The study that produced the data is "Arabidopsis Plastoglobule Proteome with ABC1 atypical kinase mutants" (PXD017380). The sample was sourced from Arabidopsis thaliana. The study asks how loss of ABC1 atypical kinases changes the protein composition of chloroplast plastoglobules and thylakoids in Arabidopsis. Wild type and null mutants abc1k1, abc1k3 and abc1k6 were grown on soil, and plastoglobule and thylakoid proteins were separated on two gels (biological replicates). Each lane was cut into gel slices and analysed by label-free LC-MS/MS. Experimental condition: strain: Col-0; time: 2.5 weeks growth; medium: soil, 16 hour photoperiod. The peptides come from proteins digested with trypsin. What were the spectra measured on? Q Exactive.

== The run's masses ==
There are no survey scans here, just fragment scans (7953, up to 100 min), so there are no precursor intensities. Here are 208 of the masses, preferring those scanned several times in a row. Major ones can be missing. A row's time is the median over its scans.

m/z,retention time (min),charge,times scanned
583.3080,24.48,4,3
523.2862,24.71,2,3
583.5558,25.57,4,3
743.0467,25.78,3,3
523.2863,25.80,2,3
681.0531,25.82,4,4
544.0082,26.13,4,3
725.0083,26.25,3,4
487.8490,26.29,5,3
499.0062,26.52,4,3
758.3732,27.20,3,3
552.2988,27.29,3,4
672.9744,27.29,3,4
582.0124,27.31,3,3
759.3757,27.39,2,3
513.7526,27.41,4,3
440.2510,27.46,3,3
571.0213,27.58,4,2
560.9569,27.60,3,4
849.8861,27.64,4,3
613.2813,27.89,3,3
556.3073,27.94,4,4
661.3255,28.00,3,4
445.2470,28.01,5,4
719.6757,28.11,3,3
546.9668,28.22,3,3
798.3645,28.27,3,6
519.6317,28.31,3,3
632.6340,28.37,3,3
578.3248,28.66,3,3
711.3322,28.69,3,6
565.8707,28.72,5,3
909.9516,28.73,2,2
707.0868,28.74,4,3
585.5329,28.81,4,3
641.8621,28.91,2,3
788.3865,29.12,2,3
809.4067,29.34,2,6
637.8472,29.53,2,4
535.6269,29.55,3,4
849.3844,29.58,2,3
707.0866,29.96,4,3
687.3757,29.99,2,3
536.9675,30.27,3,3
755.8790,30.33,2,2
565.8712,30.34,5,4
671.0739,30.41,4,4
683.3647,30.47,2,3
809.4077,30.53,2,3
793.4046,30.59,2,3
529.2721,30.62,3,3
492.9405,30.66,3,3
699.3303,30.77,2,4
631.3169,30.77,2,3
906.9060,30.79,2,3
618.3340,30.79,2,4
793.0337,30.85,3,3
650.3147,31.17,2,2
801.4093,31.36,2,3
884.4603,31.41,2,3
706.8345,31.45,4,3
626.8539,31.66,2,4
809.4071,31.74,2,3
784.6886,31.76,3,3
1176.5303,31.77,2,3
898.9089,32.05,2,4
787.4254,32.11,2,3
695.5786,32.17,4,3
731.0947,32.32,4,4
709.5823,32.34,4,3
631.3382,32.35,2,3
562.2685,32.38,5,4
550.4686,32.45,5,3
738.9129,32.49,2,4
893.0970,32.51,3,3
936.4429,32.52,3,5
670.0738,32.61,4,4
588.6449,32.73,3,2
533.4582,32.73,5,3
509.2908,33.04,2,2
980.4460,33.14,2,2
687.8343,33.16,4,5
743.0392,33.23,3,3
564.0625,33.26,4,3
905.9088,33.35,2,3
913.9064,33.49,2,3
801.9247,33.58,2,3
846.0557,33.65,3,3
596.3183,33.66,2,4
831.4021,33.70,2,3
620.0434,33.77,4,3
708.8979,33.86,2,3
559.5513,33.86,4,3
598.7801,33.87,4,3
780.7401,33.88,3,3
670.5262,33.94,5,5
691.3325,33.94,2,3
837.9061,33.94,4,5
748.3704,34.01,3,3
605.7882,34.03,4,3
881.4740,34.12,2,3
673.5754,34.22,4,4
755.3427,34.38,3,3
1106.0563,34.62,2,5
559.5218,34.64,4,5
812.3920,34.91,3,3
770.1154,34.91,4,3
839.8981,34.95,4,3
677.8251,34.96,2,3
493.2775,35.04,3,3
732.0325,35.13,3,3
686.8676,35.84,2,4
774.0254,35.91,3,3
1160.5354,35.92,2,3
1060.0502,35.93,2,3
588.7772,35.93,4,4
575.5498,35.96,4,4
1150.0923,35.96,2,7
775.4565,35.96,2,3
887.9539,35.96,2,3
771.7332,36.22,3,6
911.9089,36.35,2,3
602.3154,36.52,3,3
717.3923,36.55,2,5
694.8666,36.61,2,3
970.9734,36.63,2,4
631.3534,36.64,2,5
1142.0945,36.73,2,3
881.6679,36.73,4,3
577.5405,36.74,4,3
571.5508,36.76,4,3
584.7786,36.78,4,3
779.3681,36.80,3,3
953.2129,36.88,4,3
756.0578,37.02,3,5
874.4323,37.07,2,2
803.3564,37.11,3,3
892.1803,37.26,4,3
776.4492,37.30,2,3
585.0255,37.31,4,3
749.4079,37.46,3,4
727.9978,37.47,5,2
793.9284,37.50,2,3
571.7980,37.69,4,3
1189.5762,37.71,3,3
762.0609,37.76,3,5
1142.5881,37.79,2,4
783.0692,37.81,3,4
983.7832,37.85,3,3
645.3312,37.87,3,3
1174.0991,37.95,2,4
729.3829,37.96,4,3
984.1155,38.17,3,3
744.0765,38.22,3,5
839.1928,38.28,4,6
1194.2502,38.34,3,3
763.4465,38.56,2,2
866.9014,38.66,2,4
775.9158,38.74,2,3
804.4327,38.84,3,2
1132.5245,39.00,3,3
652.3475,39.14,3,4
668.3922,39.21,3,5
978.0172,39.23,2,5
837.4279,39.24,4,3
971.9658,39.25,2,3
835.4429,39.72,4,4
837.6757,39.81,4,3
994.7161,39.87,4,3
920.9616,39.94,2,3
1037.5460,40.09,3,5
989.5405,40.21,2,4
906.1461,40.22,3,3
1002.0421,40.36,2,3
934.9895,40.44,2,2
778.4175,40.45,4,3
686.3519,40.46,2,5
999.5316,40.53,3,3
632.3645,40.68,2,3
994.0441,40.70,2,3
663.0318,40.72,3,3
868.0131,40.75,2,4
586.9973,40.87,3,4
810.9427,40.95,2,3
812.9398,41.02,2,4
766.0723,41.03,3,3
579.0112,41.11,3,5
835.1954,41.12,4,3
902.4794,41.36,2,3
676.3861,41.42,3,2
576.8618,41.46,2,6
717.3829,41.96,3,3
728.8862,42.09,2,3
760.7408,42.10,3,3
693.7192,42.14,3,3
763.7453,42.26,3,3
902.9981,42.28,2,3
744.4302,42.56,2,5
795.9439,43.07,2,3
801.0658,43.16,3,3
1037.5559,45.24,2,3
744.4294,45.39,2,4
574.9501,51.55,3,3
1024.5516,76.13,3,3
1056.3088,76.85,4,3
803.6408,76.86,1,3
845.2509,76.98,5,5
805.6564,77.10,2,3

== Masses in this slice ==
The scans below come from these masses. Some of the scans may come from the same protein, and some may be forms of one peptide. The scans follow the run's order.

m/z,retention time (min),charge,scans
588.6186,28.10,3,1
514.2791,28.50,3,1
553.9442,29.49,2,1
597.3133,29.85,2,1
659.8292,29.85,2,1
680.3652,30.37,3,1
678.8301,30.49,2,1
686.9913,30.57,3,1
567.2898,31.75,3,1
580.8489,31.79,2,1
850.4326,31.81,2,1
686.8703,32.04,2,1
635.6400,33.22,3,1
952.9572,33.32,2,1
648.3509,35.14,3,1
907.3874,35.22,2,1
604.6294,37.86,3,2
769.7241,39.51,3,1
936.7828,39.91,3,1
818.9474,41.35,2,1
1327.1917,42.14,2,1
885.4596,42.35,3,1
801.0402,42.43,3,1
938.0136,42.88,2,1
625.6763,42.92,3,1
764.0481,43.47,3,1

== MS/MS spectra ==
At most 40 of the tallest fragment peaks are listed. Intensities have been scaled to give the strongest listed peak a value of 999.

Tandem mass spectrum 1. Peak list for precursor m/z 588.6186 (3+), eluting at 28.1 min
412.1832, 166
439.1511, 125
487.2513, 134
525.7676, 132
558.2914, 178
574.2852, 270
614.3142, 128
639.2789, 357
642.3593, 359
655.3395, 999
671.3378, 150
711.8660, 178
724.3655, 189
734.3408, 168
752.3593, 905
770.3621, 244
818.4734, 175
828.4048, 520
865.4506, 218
Proposed sequence: LSHEGDLLEDPANEPK (prob. 90%)
Protein: Argininosuccinate synthase, chloroplastic (At4g24830, Q9SZX3)
Labelled peaks: 412.1832 (PANE internal), 487.2513 (y4), 558.2914 (y5), 639.2789 (b6), 655.3395 (y6), 724.3655 (a7), 734.3408 (b7-H2O), 752.3593 (b7), 770.3621 (y7), 865.4506 (b8)

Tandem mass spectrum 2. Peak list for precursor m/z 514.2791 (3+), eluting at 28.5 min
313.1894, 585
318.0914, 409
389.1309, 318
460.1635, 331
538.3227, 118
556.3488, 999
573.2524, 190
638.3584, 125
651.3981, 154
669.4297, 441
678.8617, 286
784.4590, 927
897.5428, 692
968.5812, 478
Proposed sequence: AIDSDAALDLPSKPK (prob. 90%)
Protein: Glutathione reductase, chloroplastic (EMB2360, P42770)
Labelled peaks: 313.1894 (PSK internal), 318.0914 (DSD internal), 389.1309 (DSDA internal), 556.3488 (y5), 573.2524 (b6), 669.4297 (y6), 678.8617 (y13++), 784.4590 (y7), 897.5428 (y8), 968.5812 (y9)

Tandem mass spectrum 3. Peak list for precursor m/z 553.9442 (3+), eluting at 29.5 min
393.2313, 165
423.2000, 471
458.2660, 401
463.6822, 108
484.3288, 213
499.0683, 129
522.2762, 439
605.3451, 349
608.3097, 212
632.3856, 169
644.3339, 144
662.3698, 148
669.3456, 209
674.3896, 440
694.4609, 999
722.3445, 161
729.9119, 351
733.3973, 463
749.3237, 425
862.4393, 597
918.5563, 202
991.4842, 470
Proposed sequence: VGVHPTAAEEFVTM(ox)R (prob. 99%)
Protein: Glutathione reductase, chloroplastic (EMB2360, P42770)
Labelled peaks: 393.2313 (b4), 423.2000 (y3), 522.2762 (y4), 605.3451 (y5-CH4SO), 662.3698 (b7), 669.3456 (y5), 733.3973 (b8), 862.4393 (b9), 991.4842 (b10)

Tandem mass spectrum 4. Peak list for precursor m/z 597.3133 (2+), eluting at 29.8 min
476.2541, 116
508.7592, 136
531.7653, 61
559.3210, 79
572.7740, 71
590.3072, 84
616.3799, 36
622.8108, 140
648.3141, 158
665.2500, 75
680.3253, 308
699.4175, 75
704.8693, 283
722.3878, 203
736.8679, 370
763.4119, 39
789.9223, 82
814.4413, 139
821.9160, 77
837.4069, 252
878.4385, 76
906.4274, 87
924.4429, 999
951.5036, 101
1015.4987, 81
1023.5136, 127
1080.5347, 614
Proposed sequence: LGVSDYNNALK (prob. 99%)
Protein: D-ribulose kinase (XK1, Q8L794)
Labelled peaks: 531.7653 (y10-H2O++), 559.3210 (y5), 722.3878 (y6), 837.4069 (y7), 906.4274 (y8-H2O), 924.4429 (y8), 1023.5136 (y9), 1080.5347 (y10)
Looks chimeric with: SGGLLDVEHDM(ox)EALKR [z=3] - 616.3799 (y5), 763.4119 (y6), 878.4385 (y7), 1015.4987 (y8)

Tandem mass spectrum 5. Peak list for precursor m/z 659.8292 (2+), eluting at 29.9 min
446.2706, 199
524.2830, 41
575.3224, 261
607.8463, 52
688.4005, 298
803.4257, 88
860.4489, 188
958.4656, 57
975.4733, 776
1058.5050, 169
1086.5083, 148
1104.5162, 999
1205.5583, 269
Proposed sequence: LTES(fo)GDIETIGR (prob. 90%)
Protein: Probable carotenoid cleavage dioxygenase 4, chloroplastic (CCD4, O49675)
Labelled peaks: 446.2706 (y4), 575.3224 (y5), 688.4005 (y6), 803.4257 (y7), 860.4489 (y8), 975.4733 (y9), 1086.5083 (y10-H2O), 1104.5162 (y10), 1205.5583 (y11)

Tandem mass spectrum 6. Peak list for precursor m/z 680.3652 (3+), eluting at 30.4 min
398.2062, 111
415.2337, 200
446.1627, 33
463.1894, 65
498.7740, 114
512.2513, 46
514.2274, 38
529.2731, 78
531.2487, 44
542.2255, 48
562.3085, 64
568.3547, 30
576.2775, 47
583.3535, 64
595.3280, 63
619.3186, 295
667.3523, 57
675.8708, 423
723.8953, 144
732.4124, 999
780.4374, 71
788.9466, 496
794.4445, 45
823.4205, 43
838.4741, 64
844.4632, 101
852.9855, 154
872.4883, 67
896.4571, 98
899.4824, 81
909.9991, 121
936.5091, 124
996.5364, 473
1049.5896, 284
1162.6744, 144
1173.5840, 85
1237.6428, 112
Proposed sequence: GYNQILLNARPNGVNPNGK (prob. 99%)
Protein: Beta-amylase 5 (BAM5, P25853)
Labelled peaks: 398.2062 (y4-NH3), 415.2337 (y4), 446.1627 (b4-NH3), 463.1894 (b4), 512.2513 (y5-NH3), 529.2731 (y5), 562.3085 (y11++), 576.2775 (b5), 619.3186 (y12++), 667.3523 (y13-NH3++), 675.8708 (y13++), 723.8953 (y14-NH3++), 732.4124 (y14++), 780.4374 (y15-NH3++), 788.9466 (y15++), 844.4632 (y16-NH3++), 852.9855 (y16++), 896.4571 (y9), 909.9991 (y17++), 1237.6428 (y12)

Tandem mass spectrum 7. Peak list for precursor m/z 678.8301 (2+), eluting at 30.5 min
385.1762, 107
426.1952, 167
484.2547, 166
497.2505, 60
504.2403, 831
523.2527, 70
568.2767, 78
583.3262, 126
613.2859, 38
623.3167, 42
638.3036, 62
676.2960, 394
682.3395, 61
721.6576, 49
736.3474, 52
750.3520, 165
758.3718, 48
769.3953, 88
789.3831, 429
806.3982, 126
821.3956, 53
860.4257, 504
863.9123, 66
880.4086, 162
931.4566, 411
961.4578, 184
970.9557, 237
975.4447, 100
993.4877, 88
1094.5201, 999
Proposed sequence: YVYAAIGDP(ox)M(ox)PK (prob. 35%) / YVYAAIGDPM(ox)P(ox)K (prob. 35%)
The fragments leave the site open.
Protein: Probable carotenoid cleavage dioxygenase 4, chloroplastic (CCD4, O49675), if the peptide is right
Labelled peaks, taking the likeliest candidate: 568.2767 (b5), 676.2960 (y6), 789.3831 (y7), 860.4257 (y8), 931.4566 (y9), 1094.5201 (y10)

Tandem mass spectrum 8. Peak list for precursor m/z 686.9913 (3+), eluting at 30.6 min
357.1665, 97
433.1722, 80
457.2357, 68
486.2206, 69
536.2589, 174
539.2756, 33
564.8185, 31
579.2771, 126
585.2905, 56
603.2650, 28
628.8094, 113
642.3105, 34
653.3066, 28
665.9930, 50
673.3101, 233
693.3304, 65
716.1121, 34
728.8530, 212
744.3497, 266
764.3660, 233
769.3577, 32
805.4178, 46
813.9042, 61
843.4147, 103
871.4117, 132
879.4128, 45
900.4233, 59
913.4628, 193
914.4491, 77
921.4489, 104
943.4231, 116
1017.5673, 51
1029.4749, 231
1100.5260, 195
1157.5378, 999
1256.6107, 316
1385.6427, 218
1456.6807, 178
Proposed sequence: AM(ox)VDVAAEVGADAVAHGC(pam)TGK (prob. 70%)
Protein: Argininosuccinate synthase, chloroplastic (At4g24830, Q9SZX3), if the peptide is right
Labelled peaks: 433.1722 (b4), 536.2589 (y5), 579.2771 (y12++), 628.8094 (y13++), 673.3101 (y6), 693.3304 (y14++), 728.8530 (y15++), 744.3497 (y7), 764.3660 (y16++), 813.9042 (y17++), 843.4147 (y8), 871.4117 (y18++), 914.4491 (y9), 1029.4749 (y10), 1100.5260 (y11), 1157.5378 (y12), 1256.6107 (y13), 1385.6427 (y14), 1456.6807 (y15)

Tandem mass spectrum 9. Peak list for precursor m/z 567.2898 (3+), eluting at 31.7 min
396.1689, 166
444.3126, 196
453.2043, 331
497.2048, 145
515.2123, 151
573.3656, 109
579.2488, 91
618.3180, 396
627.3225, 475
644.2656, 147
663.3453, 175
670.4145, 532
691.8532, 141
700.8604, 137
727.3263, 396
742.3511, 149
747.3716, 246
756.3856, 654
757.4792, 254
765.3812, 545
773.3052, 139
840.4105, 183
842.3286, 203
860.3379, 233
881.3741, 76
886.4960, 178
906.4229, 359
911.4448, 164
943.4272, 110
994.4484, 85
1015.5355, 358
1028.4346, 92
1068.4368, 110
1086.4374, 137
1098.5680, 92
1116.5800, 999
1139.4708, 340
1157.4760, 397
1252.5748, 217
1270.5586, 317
Proposed sequence: GIEFHTEESPEAIIK (prob. 99%)
Protein: Glutathione reductase, chloroplastic (EMB2360, P42770)
Labelled peaks: 444.3126 (y4), 497.2048 (HTEE internal), 573.3656 (y5), 618.3180 (y11-H2O++), 627.3225 (y11++), 670.4145 (y6), 691.8532 (y12-H2O++), 700.8604 (y12++), 756.3856 (y13-H2O++), 765.3812 (y13++), 886.4960 (y8), 943.4272 (b8), 1015.5355 (y9), 1098.5680 (y10-H2O), 1116.5800 (y10)

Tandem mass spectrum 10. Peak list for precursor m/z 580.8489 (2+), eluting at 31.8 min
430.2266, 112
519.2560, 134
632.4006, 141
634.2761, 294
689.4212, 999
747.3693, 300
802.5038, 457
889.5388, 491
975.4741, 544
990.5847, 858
Proposed sequence: AVTSLGSTLAIK (prob. 90%)
Protein: D-ribulose kinase (XK1, Q8L794)
Labelled peaks: 632.4006 (y6), 689.4212 (y7), 802.5038 (y8), 889.5388 (y9), 990.5847 (y10)

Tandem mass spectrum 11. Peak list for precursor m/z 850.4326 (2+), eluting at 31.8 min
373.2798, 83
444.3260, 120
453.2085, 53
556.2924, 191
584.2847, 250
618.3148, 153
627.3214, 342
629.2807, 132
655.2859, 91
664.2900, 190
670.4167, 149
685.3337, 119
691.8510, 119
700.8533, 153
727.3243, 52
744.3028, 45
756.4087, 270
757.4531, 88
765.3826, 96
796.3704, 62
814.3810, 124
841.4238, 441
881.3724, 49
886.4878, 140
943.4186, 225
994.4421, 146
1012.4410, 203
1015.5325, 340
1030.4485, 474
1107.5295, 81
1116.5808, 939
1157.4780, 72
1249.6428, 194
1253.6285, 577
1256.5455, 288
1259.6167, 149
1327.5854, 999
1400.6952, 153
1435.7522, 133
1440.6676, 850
The same neutral mass as scan 9, at another charge and at about the same time. Recurring here: that scan's b8, y6, y8, y9, y10, y11++, y12++ and y13++.
Proposed sequence: GIEFHTEESPEAIIK (prob. 99%)
Protein: Glutathione reductase, chloroplastic (EMB2360, P42770)
Labelled peaks: 373.2798 (y3), 444.3260 (y4), 556.2924 (a5), 584.2847 (b5), 618.3148 (y11-H2O++), 627.3214 (y11++), 655.2859 (b12-H2O++), 664.2900 (b12++), 670.4167 (y6), 685.3337 (b6), 691.8510 (y12-H2O++), 700.8533 (y12++), 757.4531 (y7), 765.3826 (y13++), 796.3704 (b7-H2O), 814.3810 (b7), 841.4238 (prec-H2O++), 886.4878 (y8), 943.4186 (b8), 1012.4410 (b9-H2O), 1015.5325 (y9), 1030.4485 (b9), 1116.5808 (y10), 1253.6285 (y11), 1256.5455 (b11), 1327.5854 (b12), 1400.6952 (y12), 1440.6676 (b13)

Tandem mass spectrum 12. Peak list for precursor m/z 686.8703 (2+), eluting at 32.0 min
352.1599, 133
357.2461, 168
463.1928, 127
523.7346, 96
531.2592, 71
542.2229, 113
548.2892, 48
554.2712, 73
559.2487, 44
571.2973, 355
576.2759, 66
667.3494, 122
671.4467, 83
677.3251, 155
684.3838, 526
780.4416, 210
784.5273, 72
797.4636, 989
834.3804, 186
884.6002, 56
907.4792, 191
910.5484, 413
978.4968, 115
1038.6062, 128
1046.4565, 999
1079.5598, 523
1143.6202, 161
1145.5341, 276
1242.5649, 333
Compared with scan 6, the neutral mass is about 666.35 Da lighter. The peaks in common include that scan's b4 and b5. Moved by the same mass: scan 6's y12 to 571.2973 (y5 here).
Proposed sequence: GYNQILLNARPN (prob. 75%) / GYNQIILNARPN (prob. 25%)
Mass alone cannot separate the I and L versions.
Protein: Beta-amylase 5 (BAM5, P25853) (or a close relative)
Labelled peaks, taking the likeliest candidate: 463.1928 (b4), 554.2712 (y5-NH3), 559.2487 (b5-NH3), 571.2973 (y5), 576.2759 (b5), 667.3494 (y6-NH3), 684.3838 (y6), 780.4416 (y7-NH3), 797.4636 (y7), 910.5484 (y8), 1038.6062 (y9), 1143.6202 (b10)

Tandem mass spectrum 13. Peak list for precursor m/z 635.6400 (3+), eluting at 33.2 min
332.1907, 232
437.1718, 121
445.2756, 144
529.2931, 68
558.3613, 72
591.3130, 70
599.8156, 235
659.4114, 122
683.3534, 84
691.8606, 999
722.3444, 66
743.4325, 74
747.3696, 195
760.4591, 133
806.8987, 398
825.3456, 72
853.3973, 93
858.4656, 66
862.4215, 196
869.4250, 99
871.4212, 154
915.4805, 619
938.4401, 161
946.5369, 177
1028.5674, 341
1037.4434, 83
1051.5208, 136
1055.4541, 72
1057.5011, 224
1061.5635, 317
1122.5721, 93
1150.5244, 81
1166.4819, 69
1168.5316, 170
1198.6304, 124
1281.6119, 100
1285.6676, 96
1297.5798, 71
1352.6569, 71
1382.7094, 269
Proposed sequence: YETEPSHDWTTLIANK (prob. 99%)
Protein: Glutathione reductase, chloroplastic (EMB2360, P42770)
Labelled peaks: 332.1907 (y3), 445.2756 (y4), 558.3613 (y5), 599.8156 (y10++), 659.4114 (y6), 683.3534 (y12-NH3++), 691.8606 (y12++), 743.4325 (y7-NH3), 747.3696 (y13-H2O++), 760.4591 (y7), 806.8987 (y14++), 862.4215 (y15-H2O++), 871.4212 (y15++), 946.5369 (y8), 1061.5635 (y9), 1198.6304 (y10), 1285.6676 (y11), 1382.7094 (y12)

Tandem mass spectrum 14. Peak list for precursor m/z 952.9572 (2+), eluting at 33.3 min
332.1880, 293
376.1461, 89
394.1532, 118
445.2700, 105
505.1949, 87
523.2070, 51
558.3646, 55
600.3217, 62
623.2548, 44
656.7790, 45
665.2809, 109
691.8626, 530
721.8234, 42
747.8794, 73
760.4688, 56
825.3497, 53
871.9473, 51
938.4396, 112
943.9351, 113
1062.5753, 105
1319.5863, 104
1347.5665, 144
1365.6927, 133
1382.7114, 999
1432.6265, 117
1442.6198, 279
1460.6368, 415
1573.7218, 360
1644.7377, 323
Same neutral mass as scan 13, at another charge and at about the same time. Recurring here: scan 13's y3, y4, y5, y7, y12 and y12++.
Proposed sequence: YETEPSHDWTTLIANK (prob. 90%)
Protein: Glutathione reductase, chloroplastic (EMB2360, P42770)
Labelled peaks: 332.1880 (y3), 376.1461 (b3-H2O), 394.1532 (b3), 445.2700 (y4), 505.1949 (b4-H2O), 523.2070 (b4), 558.3646 (y5), 623.2548 (PSHDW internal), 665.2809 (b11-H2O++), 691.8626 (y12++), 721.8234 (b12-H2O++), 747.8794 (y13-NH3++), 760.4688 (y7), 943.9351 (prec-H2O++), 1347.5665 (b11), 1365.6927 (y12-NH3), 1382.7114 (y12), 1442.6198 (b12-H2O), 1460.6368 (b12), 1573.7218 (b13), 1644.7377 (b14)

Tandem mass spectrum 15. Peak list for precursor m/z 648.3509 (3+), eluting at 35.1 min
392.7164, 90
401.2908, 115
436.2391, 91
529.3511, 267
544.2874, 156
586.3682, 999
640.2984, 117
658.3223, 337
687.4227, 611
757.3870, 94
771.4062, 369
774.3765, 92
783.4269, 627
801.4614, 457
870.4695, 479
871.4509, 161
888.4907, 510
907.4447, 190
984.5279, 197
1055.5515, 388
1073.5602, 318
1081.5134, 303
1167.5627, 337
Proposed sequence: LDDKWLVGGASNTGGAILR (prob. 99%)
Protein: D-ribulose kinase (XK1, Q8L794)
Labelled peaks: 392.7164 (y8-NH3++), 401.2908 (y3), 436.2391 (y9-NH3++), 529.3511 (y5), 586.3682 (y6), 640.2984 (b5-H2O), 658.3223 (b5), 687.4227 (y7), 771.4062 (b6), 801.4614 (y8), 870.4695 (b7), 871.4509 (y9-NH3), 888.4907 (y9), 984.5279 (b9), 1055.5515 (b10), 1073.5602 (y12)

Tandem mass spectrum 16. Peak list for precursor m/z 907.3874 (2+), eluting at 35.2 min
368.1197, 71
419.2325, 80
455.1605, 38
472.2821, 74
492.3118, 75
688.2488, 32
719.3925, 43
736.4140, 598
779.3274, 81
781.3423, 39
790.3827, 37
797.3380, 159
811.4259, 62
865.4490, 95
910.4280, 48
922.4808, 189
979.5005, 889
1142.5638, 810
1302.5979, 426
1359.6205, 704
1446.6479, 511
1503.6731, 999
Proposed sequence: M(ox)YGSGC(cam)YGGEPFFVAR (prob. 99%)
Protein: Probable carotenoid cleavage dioxygenase 4, chloroplastic (CCD4, O49675)
Labelled peaks: 455.1605 (b4), 719.3925 (y6-NH3), 736.4140 (y6), 922.4808 (y8), 979.5005 (y9), 1142.5638 (y10), 1302.5979 (y11), 1359.6205 (y12), 1446.6479 (y13), 1503.6731 (y14)

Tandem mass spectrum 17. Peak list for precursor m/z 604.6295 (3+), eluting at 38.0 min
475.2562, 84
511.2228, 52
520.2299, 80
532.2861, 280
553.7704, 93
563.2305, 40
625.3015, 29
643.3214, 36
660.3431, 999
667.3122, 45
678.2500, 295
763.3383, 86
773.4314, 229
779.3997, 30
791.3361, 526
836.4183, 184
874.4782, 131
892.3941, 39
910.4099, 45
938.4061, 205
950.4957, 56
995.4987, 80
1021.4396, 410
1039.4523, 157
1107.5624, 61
Proposed sequence: HYDFDLFTIGAGSGGVR (prob. 99%)
Protein: Glutathione reductase, chloroplastic (EMB2360, P42770)
Labelled peaks: 475.2562 (y5), 511.2228 (b8-H2O++), 520.2299 (b8++), 532.2861 (y6), 563.2305 (b4), 643.3214 (y8-NH3), 660.3431 (y8), 678.2500 (b5), 763.3383 (a6), 773.4314 (y9), 791.3361 (b6), 874.4782 (y10), 910.4099 (a7), 938.4061 (b7), 1021.4396 (b8-H2O), 1039.4523 (b8)

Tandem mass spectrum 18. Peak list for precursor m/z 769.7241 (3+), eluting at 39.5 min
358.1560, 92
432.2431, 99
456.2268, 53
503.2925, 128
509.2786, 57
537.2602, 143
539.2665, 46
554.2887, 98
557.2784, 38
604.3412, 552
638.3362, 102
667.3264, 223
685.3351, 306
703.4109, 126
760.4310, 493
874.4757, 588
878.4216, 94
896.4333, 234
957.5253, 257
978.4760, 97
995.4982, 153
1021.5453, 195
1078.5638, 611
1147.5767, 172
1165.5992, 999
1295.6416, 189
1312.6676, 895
Proposed sequence: QTGAPVMPNVFSGFNGVTASVAR (prob. 99%)
Protein: Probable carotenoid cleavage dioxygenase 4, chloroplastic (CCD4, O49675)
Labelled peaks: 503.2925 (y5), 539.2665 (PVMPN internal), 554.2887 (b6), 604.3412 (y6), 638.3362 (PVMPNV internal), 667.3264 (b7-H2O), 685.3351 (b7), 703.4109 (y7), 760.4310 (y8), 874.4757 (y9), 878.4216 (b9-H2O), 896.4333 (b9), 978.4760 (b10-NH3), 995.4982 (b10), 1021.5453 (y10), 1078.5638 (y11), 1165.5992 (y12), 1295.6416 (y13-NH3), 1312.6676 (y13)

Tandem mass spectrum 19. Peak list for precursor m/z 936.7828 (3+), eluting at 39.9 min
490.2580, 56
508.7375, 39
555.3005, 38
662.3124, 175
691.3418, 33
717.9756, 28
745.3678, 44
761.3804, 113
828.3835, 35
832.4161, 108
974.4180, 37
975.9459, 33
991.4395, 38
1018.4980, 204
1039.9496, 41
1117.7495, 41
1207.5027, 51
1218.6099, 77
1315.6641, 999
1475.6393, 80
Proposed sequence: NGAIEVDEYSQTSVPSIWAVGDVTDR (prob. 90%)
Protein: Glutathione reductase, chloroplastic (EMB2360, P42770)
Labelled peaks: 490.2580 (y4), 662.3124 (y6), 761.3804 (y7), 828.3835 (b8), 832.4161 (y8), 974.4180 (b9-NH3), 991.4395 (b9), 1018.4980 (y9), 1218.6099 (y11), 1315.6641 (y12)

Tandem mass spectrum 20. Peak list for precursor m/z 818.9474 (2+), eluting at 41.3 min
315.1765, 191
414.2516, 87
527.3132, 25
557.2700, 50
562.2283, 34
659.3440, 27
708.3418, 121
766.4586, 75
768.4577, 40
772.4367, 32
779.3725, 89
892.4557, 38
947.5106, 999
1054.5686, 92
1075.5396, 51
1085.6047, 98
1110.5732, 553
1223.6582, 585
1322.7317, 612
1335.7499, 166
Proposed sequence: NTVVLYPFGWTAIR (prob. 45%) / NTVVLYPFGWTALR (prob. 45%)
Mass alone cannot separate the I and L versions.
Protein: L-ascorbate oxidase (AAO, Q8LPL3)
Labelled peaks, taking the likeliest candidate: 947.5106 (y8), 1110.5732 (y9), 1223.6582 (y10), 1322.7317 (y11)

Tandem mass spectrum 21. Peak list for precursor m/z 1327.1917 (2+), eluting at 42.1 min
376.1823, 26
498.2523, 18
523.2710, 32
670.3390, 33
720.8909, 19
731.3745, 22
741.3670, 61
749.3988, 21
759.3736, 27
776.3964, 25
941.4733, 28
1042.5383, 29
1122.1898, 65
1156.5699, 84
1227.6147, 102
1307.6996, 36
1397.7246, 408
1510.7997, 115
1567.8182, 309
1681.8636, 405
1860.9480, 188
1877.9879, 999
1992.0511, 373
Proposed sequence: VLTGQYNPVNGIGLANTSLAFFSNR (prob. 99%)
Protein: Probable carotenoid cleavage dioxygenase 4, chloroplastic (CCD4, O49675)
Labelled peaks: 523.2710 (y4), 670.3390 (y5), 741.3670 (y6), 759.3736 (b7-NH3), 776.3964 (b7), 941.4733 (y8), 1042.5383 (y9), 1156.5699 (y10), 1227.6147 (y11), 1397.7246 (y13), 1510.7997 (y14), 1567.8182 (y15), 1681.8636 (y16), 1860.9480 (y18-NH3), 1877.9879 (y18), 1992.0511 (y19)

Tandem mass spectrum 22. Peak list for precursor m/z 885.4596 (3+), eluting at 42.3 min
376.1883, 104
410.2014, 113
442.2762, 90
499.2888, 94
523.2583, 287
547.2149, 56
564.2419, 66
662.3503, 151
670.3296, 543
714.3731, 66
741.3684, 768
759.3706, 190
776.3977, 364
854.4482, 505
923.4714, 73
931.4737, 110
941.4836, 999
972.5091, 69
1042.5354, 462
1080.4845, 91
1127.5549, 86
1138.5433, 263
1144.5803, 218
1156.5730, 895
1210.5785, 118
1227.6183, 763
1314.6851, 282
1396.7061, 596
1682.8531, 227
Relative to scan 21, the neutral mass is about 0.99 Da heavier. The peaks in common include that scan's b7, y4, y5, y6, y8, y9, y10 and y11. Shifted by that mass: that scan's y16 to 1682.8531.
Proposed sequence: VLTGQYNPVN(deam)GIGLANTSLAFFSNR (prob. 95%)
Protein: Probable carotenoid cleavage dioxygenase 4, chloroplastic (CCD4, O49675)
Labelled peaks: 376.1883 (y3), 499.2888 (b5), 523.2583 (y4), 662.3503 (b6), 670.3296 (y5), 741.3684 (y6), 759.3706 (b7-NH3), 776.3977 (b7), 854.4482 (y7), 923.4714 (y8-H2O), 931.4737 (y18-NH3++), 941.4836 (y8), 972.5091 (b9), 1042.5354 (y9), 1127.5549 (b11-NH3), 1138.5433 (y10-H2O), 1144.5803 (b11), 1156.5730 (y10), 1210.5785 (y11-NH3), 1227.6183 (y11), 1314.6851 (b13), 1682.8531 (y16)

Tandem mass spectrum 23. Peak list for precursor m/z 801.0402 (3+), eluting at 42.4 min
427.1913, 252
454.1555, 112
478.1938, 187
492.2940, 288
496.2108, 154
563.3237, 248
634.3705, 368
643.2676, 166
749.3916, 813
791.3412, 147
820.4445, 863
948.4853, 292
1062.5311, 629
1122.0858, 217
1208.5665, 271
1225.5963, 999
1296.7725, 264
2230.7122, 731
Proposed sequence: (pyro)-QDISSFEGSEIYNQADAAGFIR (prob. 90%)
Protein: Argininosuccinate synthase, chloroplastic (At4g24830, Q9SZX3)
Labelled peaks: 492.2940 (y4), 496.2108 (b5-H2O), 563.3237 (y5), 634.3705 (y6), 643.2676 (b6-H2O), 749.3916 (y7), 820.4445 (y8), 948.4853 (y9), 1062.5311 (y10), 1208.5665 (y11-NH3), 1225.5963 (y11)

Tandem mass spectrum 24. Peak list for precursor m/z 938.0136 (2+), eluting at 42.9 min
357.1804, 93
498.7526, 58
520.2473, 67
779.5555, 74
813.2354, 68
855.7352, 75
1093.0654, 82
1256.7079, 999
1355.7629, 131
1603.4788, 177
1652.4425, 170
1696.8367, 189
Proposed sequence: QLDYVPATISALEEVVK (prob. 60%)
Protein: (S)-2-hydroxy-acid oxidase (AT9943_LOCUS11023, A0A7G2EKV9) (or a close relative), if the peptide is right
Labelled peaks: 357.1804 (b3), 520.2473 (b4), 1256.7079 (y12), 1355.7629 (y13)

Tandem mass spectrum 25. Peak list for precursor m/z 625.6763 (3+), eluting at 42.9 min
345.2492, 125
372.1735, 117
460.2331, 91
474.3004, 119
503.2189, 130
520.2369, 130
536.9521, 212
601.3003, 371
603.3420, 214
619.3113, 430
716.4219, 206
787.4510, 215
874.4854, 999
Proposed sequence: QLDYVPATISALEEVVK (prob. 99%)
Protein: (S)-2-hydroxy-acid oxidase (AT9943_LOCUS11023, A0A7G2EKV9) (or a close relative)
Labelled peaks: 345.2492 (y3), 474.3004 (y4), 503.2189 (b4-NH3), 520.2369 (b4), 601.3003 (b5-H2O), 603.3420 (y5), 619.3113 (b5), 716.4219 (y6), 787.4510 (y7), 874.4854 (y8)

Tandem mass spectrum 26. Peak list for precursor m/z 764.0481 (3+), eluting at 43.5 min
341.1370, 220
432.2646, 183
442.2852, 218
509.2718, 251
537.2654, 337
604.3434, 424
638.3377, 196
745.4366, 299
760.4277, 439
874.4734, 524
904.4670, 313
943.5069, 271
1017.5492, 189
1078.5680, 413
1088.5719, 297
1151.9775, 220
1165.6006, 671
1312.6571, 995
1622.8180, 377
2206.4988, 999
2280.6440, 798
Compared with scan 18, the neutral mass is about 17.03 Da lighter. The peaks in common include that scan's y6, y8, y9, y11, y12 and y13. Moved by the same mass: that scan's b6 to 537.2654.
Proposed sequence: (pyro)-QTGAPVMPNVFSGFNGVTASVAR (prob. 90%)
Protein: Probable carotenoid cleavage dioxygenase 4, chloroplastic (CCD4, O49675)
Labelled peaks: 432.2646 (y4), 509.2718 (a6), 537.2654 (b6), 604.3434 (y6), 760.4277 (y8), 874.4734 (y9), 1078.5680 (y11), 1165.6006 (y12), 1312.6571 (y13), 1622.8180 (y16)

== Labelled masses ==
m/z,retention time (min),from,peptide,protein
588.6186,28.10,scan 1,LSHEGDLLEDPANEPK,At4g24830
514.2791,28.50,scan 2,AIDSDAALDLPSKPK,EMB2360
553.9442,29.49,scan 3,VGVHPTAAEEFVTM(ox)R,EMB2360
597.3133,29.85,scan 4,LGVSDYNNALK,XK1
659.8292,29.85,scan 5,LTES(fo)GDIETIGR,CCD4
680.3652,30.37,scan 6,GYNQILLNARPNGVNPNGK,BAM5
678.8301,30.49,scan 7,YVYAAIGDP(ox)M(ox)PK (only a guess),"CCD4, if the peptide is right"
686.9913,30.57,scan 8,AM(ox)VDVAAEVGADAVAHGC(pam)TGK (uncertain),"At4g24830, if the peptide is right"
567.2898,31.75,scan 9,GIEFHTEESPEAIIK,EMB2360
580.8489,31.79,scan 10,AVTSLGSTLAIK,XK1
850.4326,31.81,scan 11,GIEFHTEESPEAIIK,EMB2360
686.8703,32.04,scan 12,GYNQILLNARPN (I or L uncertain),BAM5 (or a close relative)
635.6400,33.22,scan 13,YETEPSHDWTTLIANK,EMB2360
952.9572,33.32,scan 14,YETEPSHDWTTLIANK,EMB2360
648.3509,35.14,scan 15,LDDKWLVGGASNTGGAILR,XK1
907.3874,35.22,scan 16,M(ox)YGSGC(cam)YGGEPFFVAR,CCD4
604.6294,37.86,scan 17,HYDFDLFTIGAGSGGVR,EMB2360
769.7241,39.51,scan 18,QTGAPVMPNVFSGFNGVTASVAR,CCD4
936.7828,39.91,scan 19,NGAIEVDEYSQTSVPSIWAVGDVTDR,EMB2360
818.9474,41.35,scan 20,NTVVLYPFGWTAIR (I or L uncertain),AAO
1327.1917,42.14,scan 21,VLTGQYNPVNGIGLANTSLAFFSNR,CCD4
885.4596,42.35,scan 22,VLTGQYNPVN(deam)GIGLANTSLAFFSNR,CCD4
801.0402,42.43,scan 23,(pyro)-QDISSFEGSEIYNQADAAGFIR,At4g24830
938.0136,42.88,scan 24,QLDYVPATISALEEVVK (uncertain),"(S)-2-hydroxy-acid oxidase (A0A7G2EKV9) (or a close relative), if the peptide is right"
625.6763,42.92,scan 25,QLDYVPATISALEEVVK,(S)-2-hydroxy-acid oxidase (A0A7G2EKV9) (or a close relative)
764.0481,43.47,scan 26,(pyro)-QTGAPVMPNVFSGFNGVTASVAR,CCD4

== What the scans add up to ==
- Scans 1 and 23: 2 peptides of Argininosuccinate synthase, chloroplastic (At4g24830, Q9SZX3). These scans cover residues 278-293 and 457-478 of its 494 residues. Scan 8 may belong here too.
- Scans 2, 3, 9, 11, 13, 14, 17 and 19: 6 peptides of Glutathione reductase, chloroplastic (EMB2360, P42770). These scans cover residues 85-101, 166-181, 247-261, 315-329, 375-400 and 526-540 of its 565 residues.
- Scans 4, 10 and 15: 3 peptides of D-ribulose kinase (XK1, Q8L794). These scans cover residues 210-220, 294-305 and 324-342 of its 478 residues.
- Scans 5, 16, 18, 21, 22 and 26: 4 peptides of Probable carotenoid cleavage dioxygenase 4, chloroplastic (CCD4, O49675). These scans cover residues 193-215, 223-247, 262-273 and 513-528 of its 595 residues. Scan 7 may belong here too.
- Scans 6 and 12: 2 peptides of Beta-amylase 5 (BAM5, P25853). These scans cover residues 393-411 of its 498 residues. 1 of the peptides could also come from a close relative.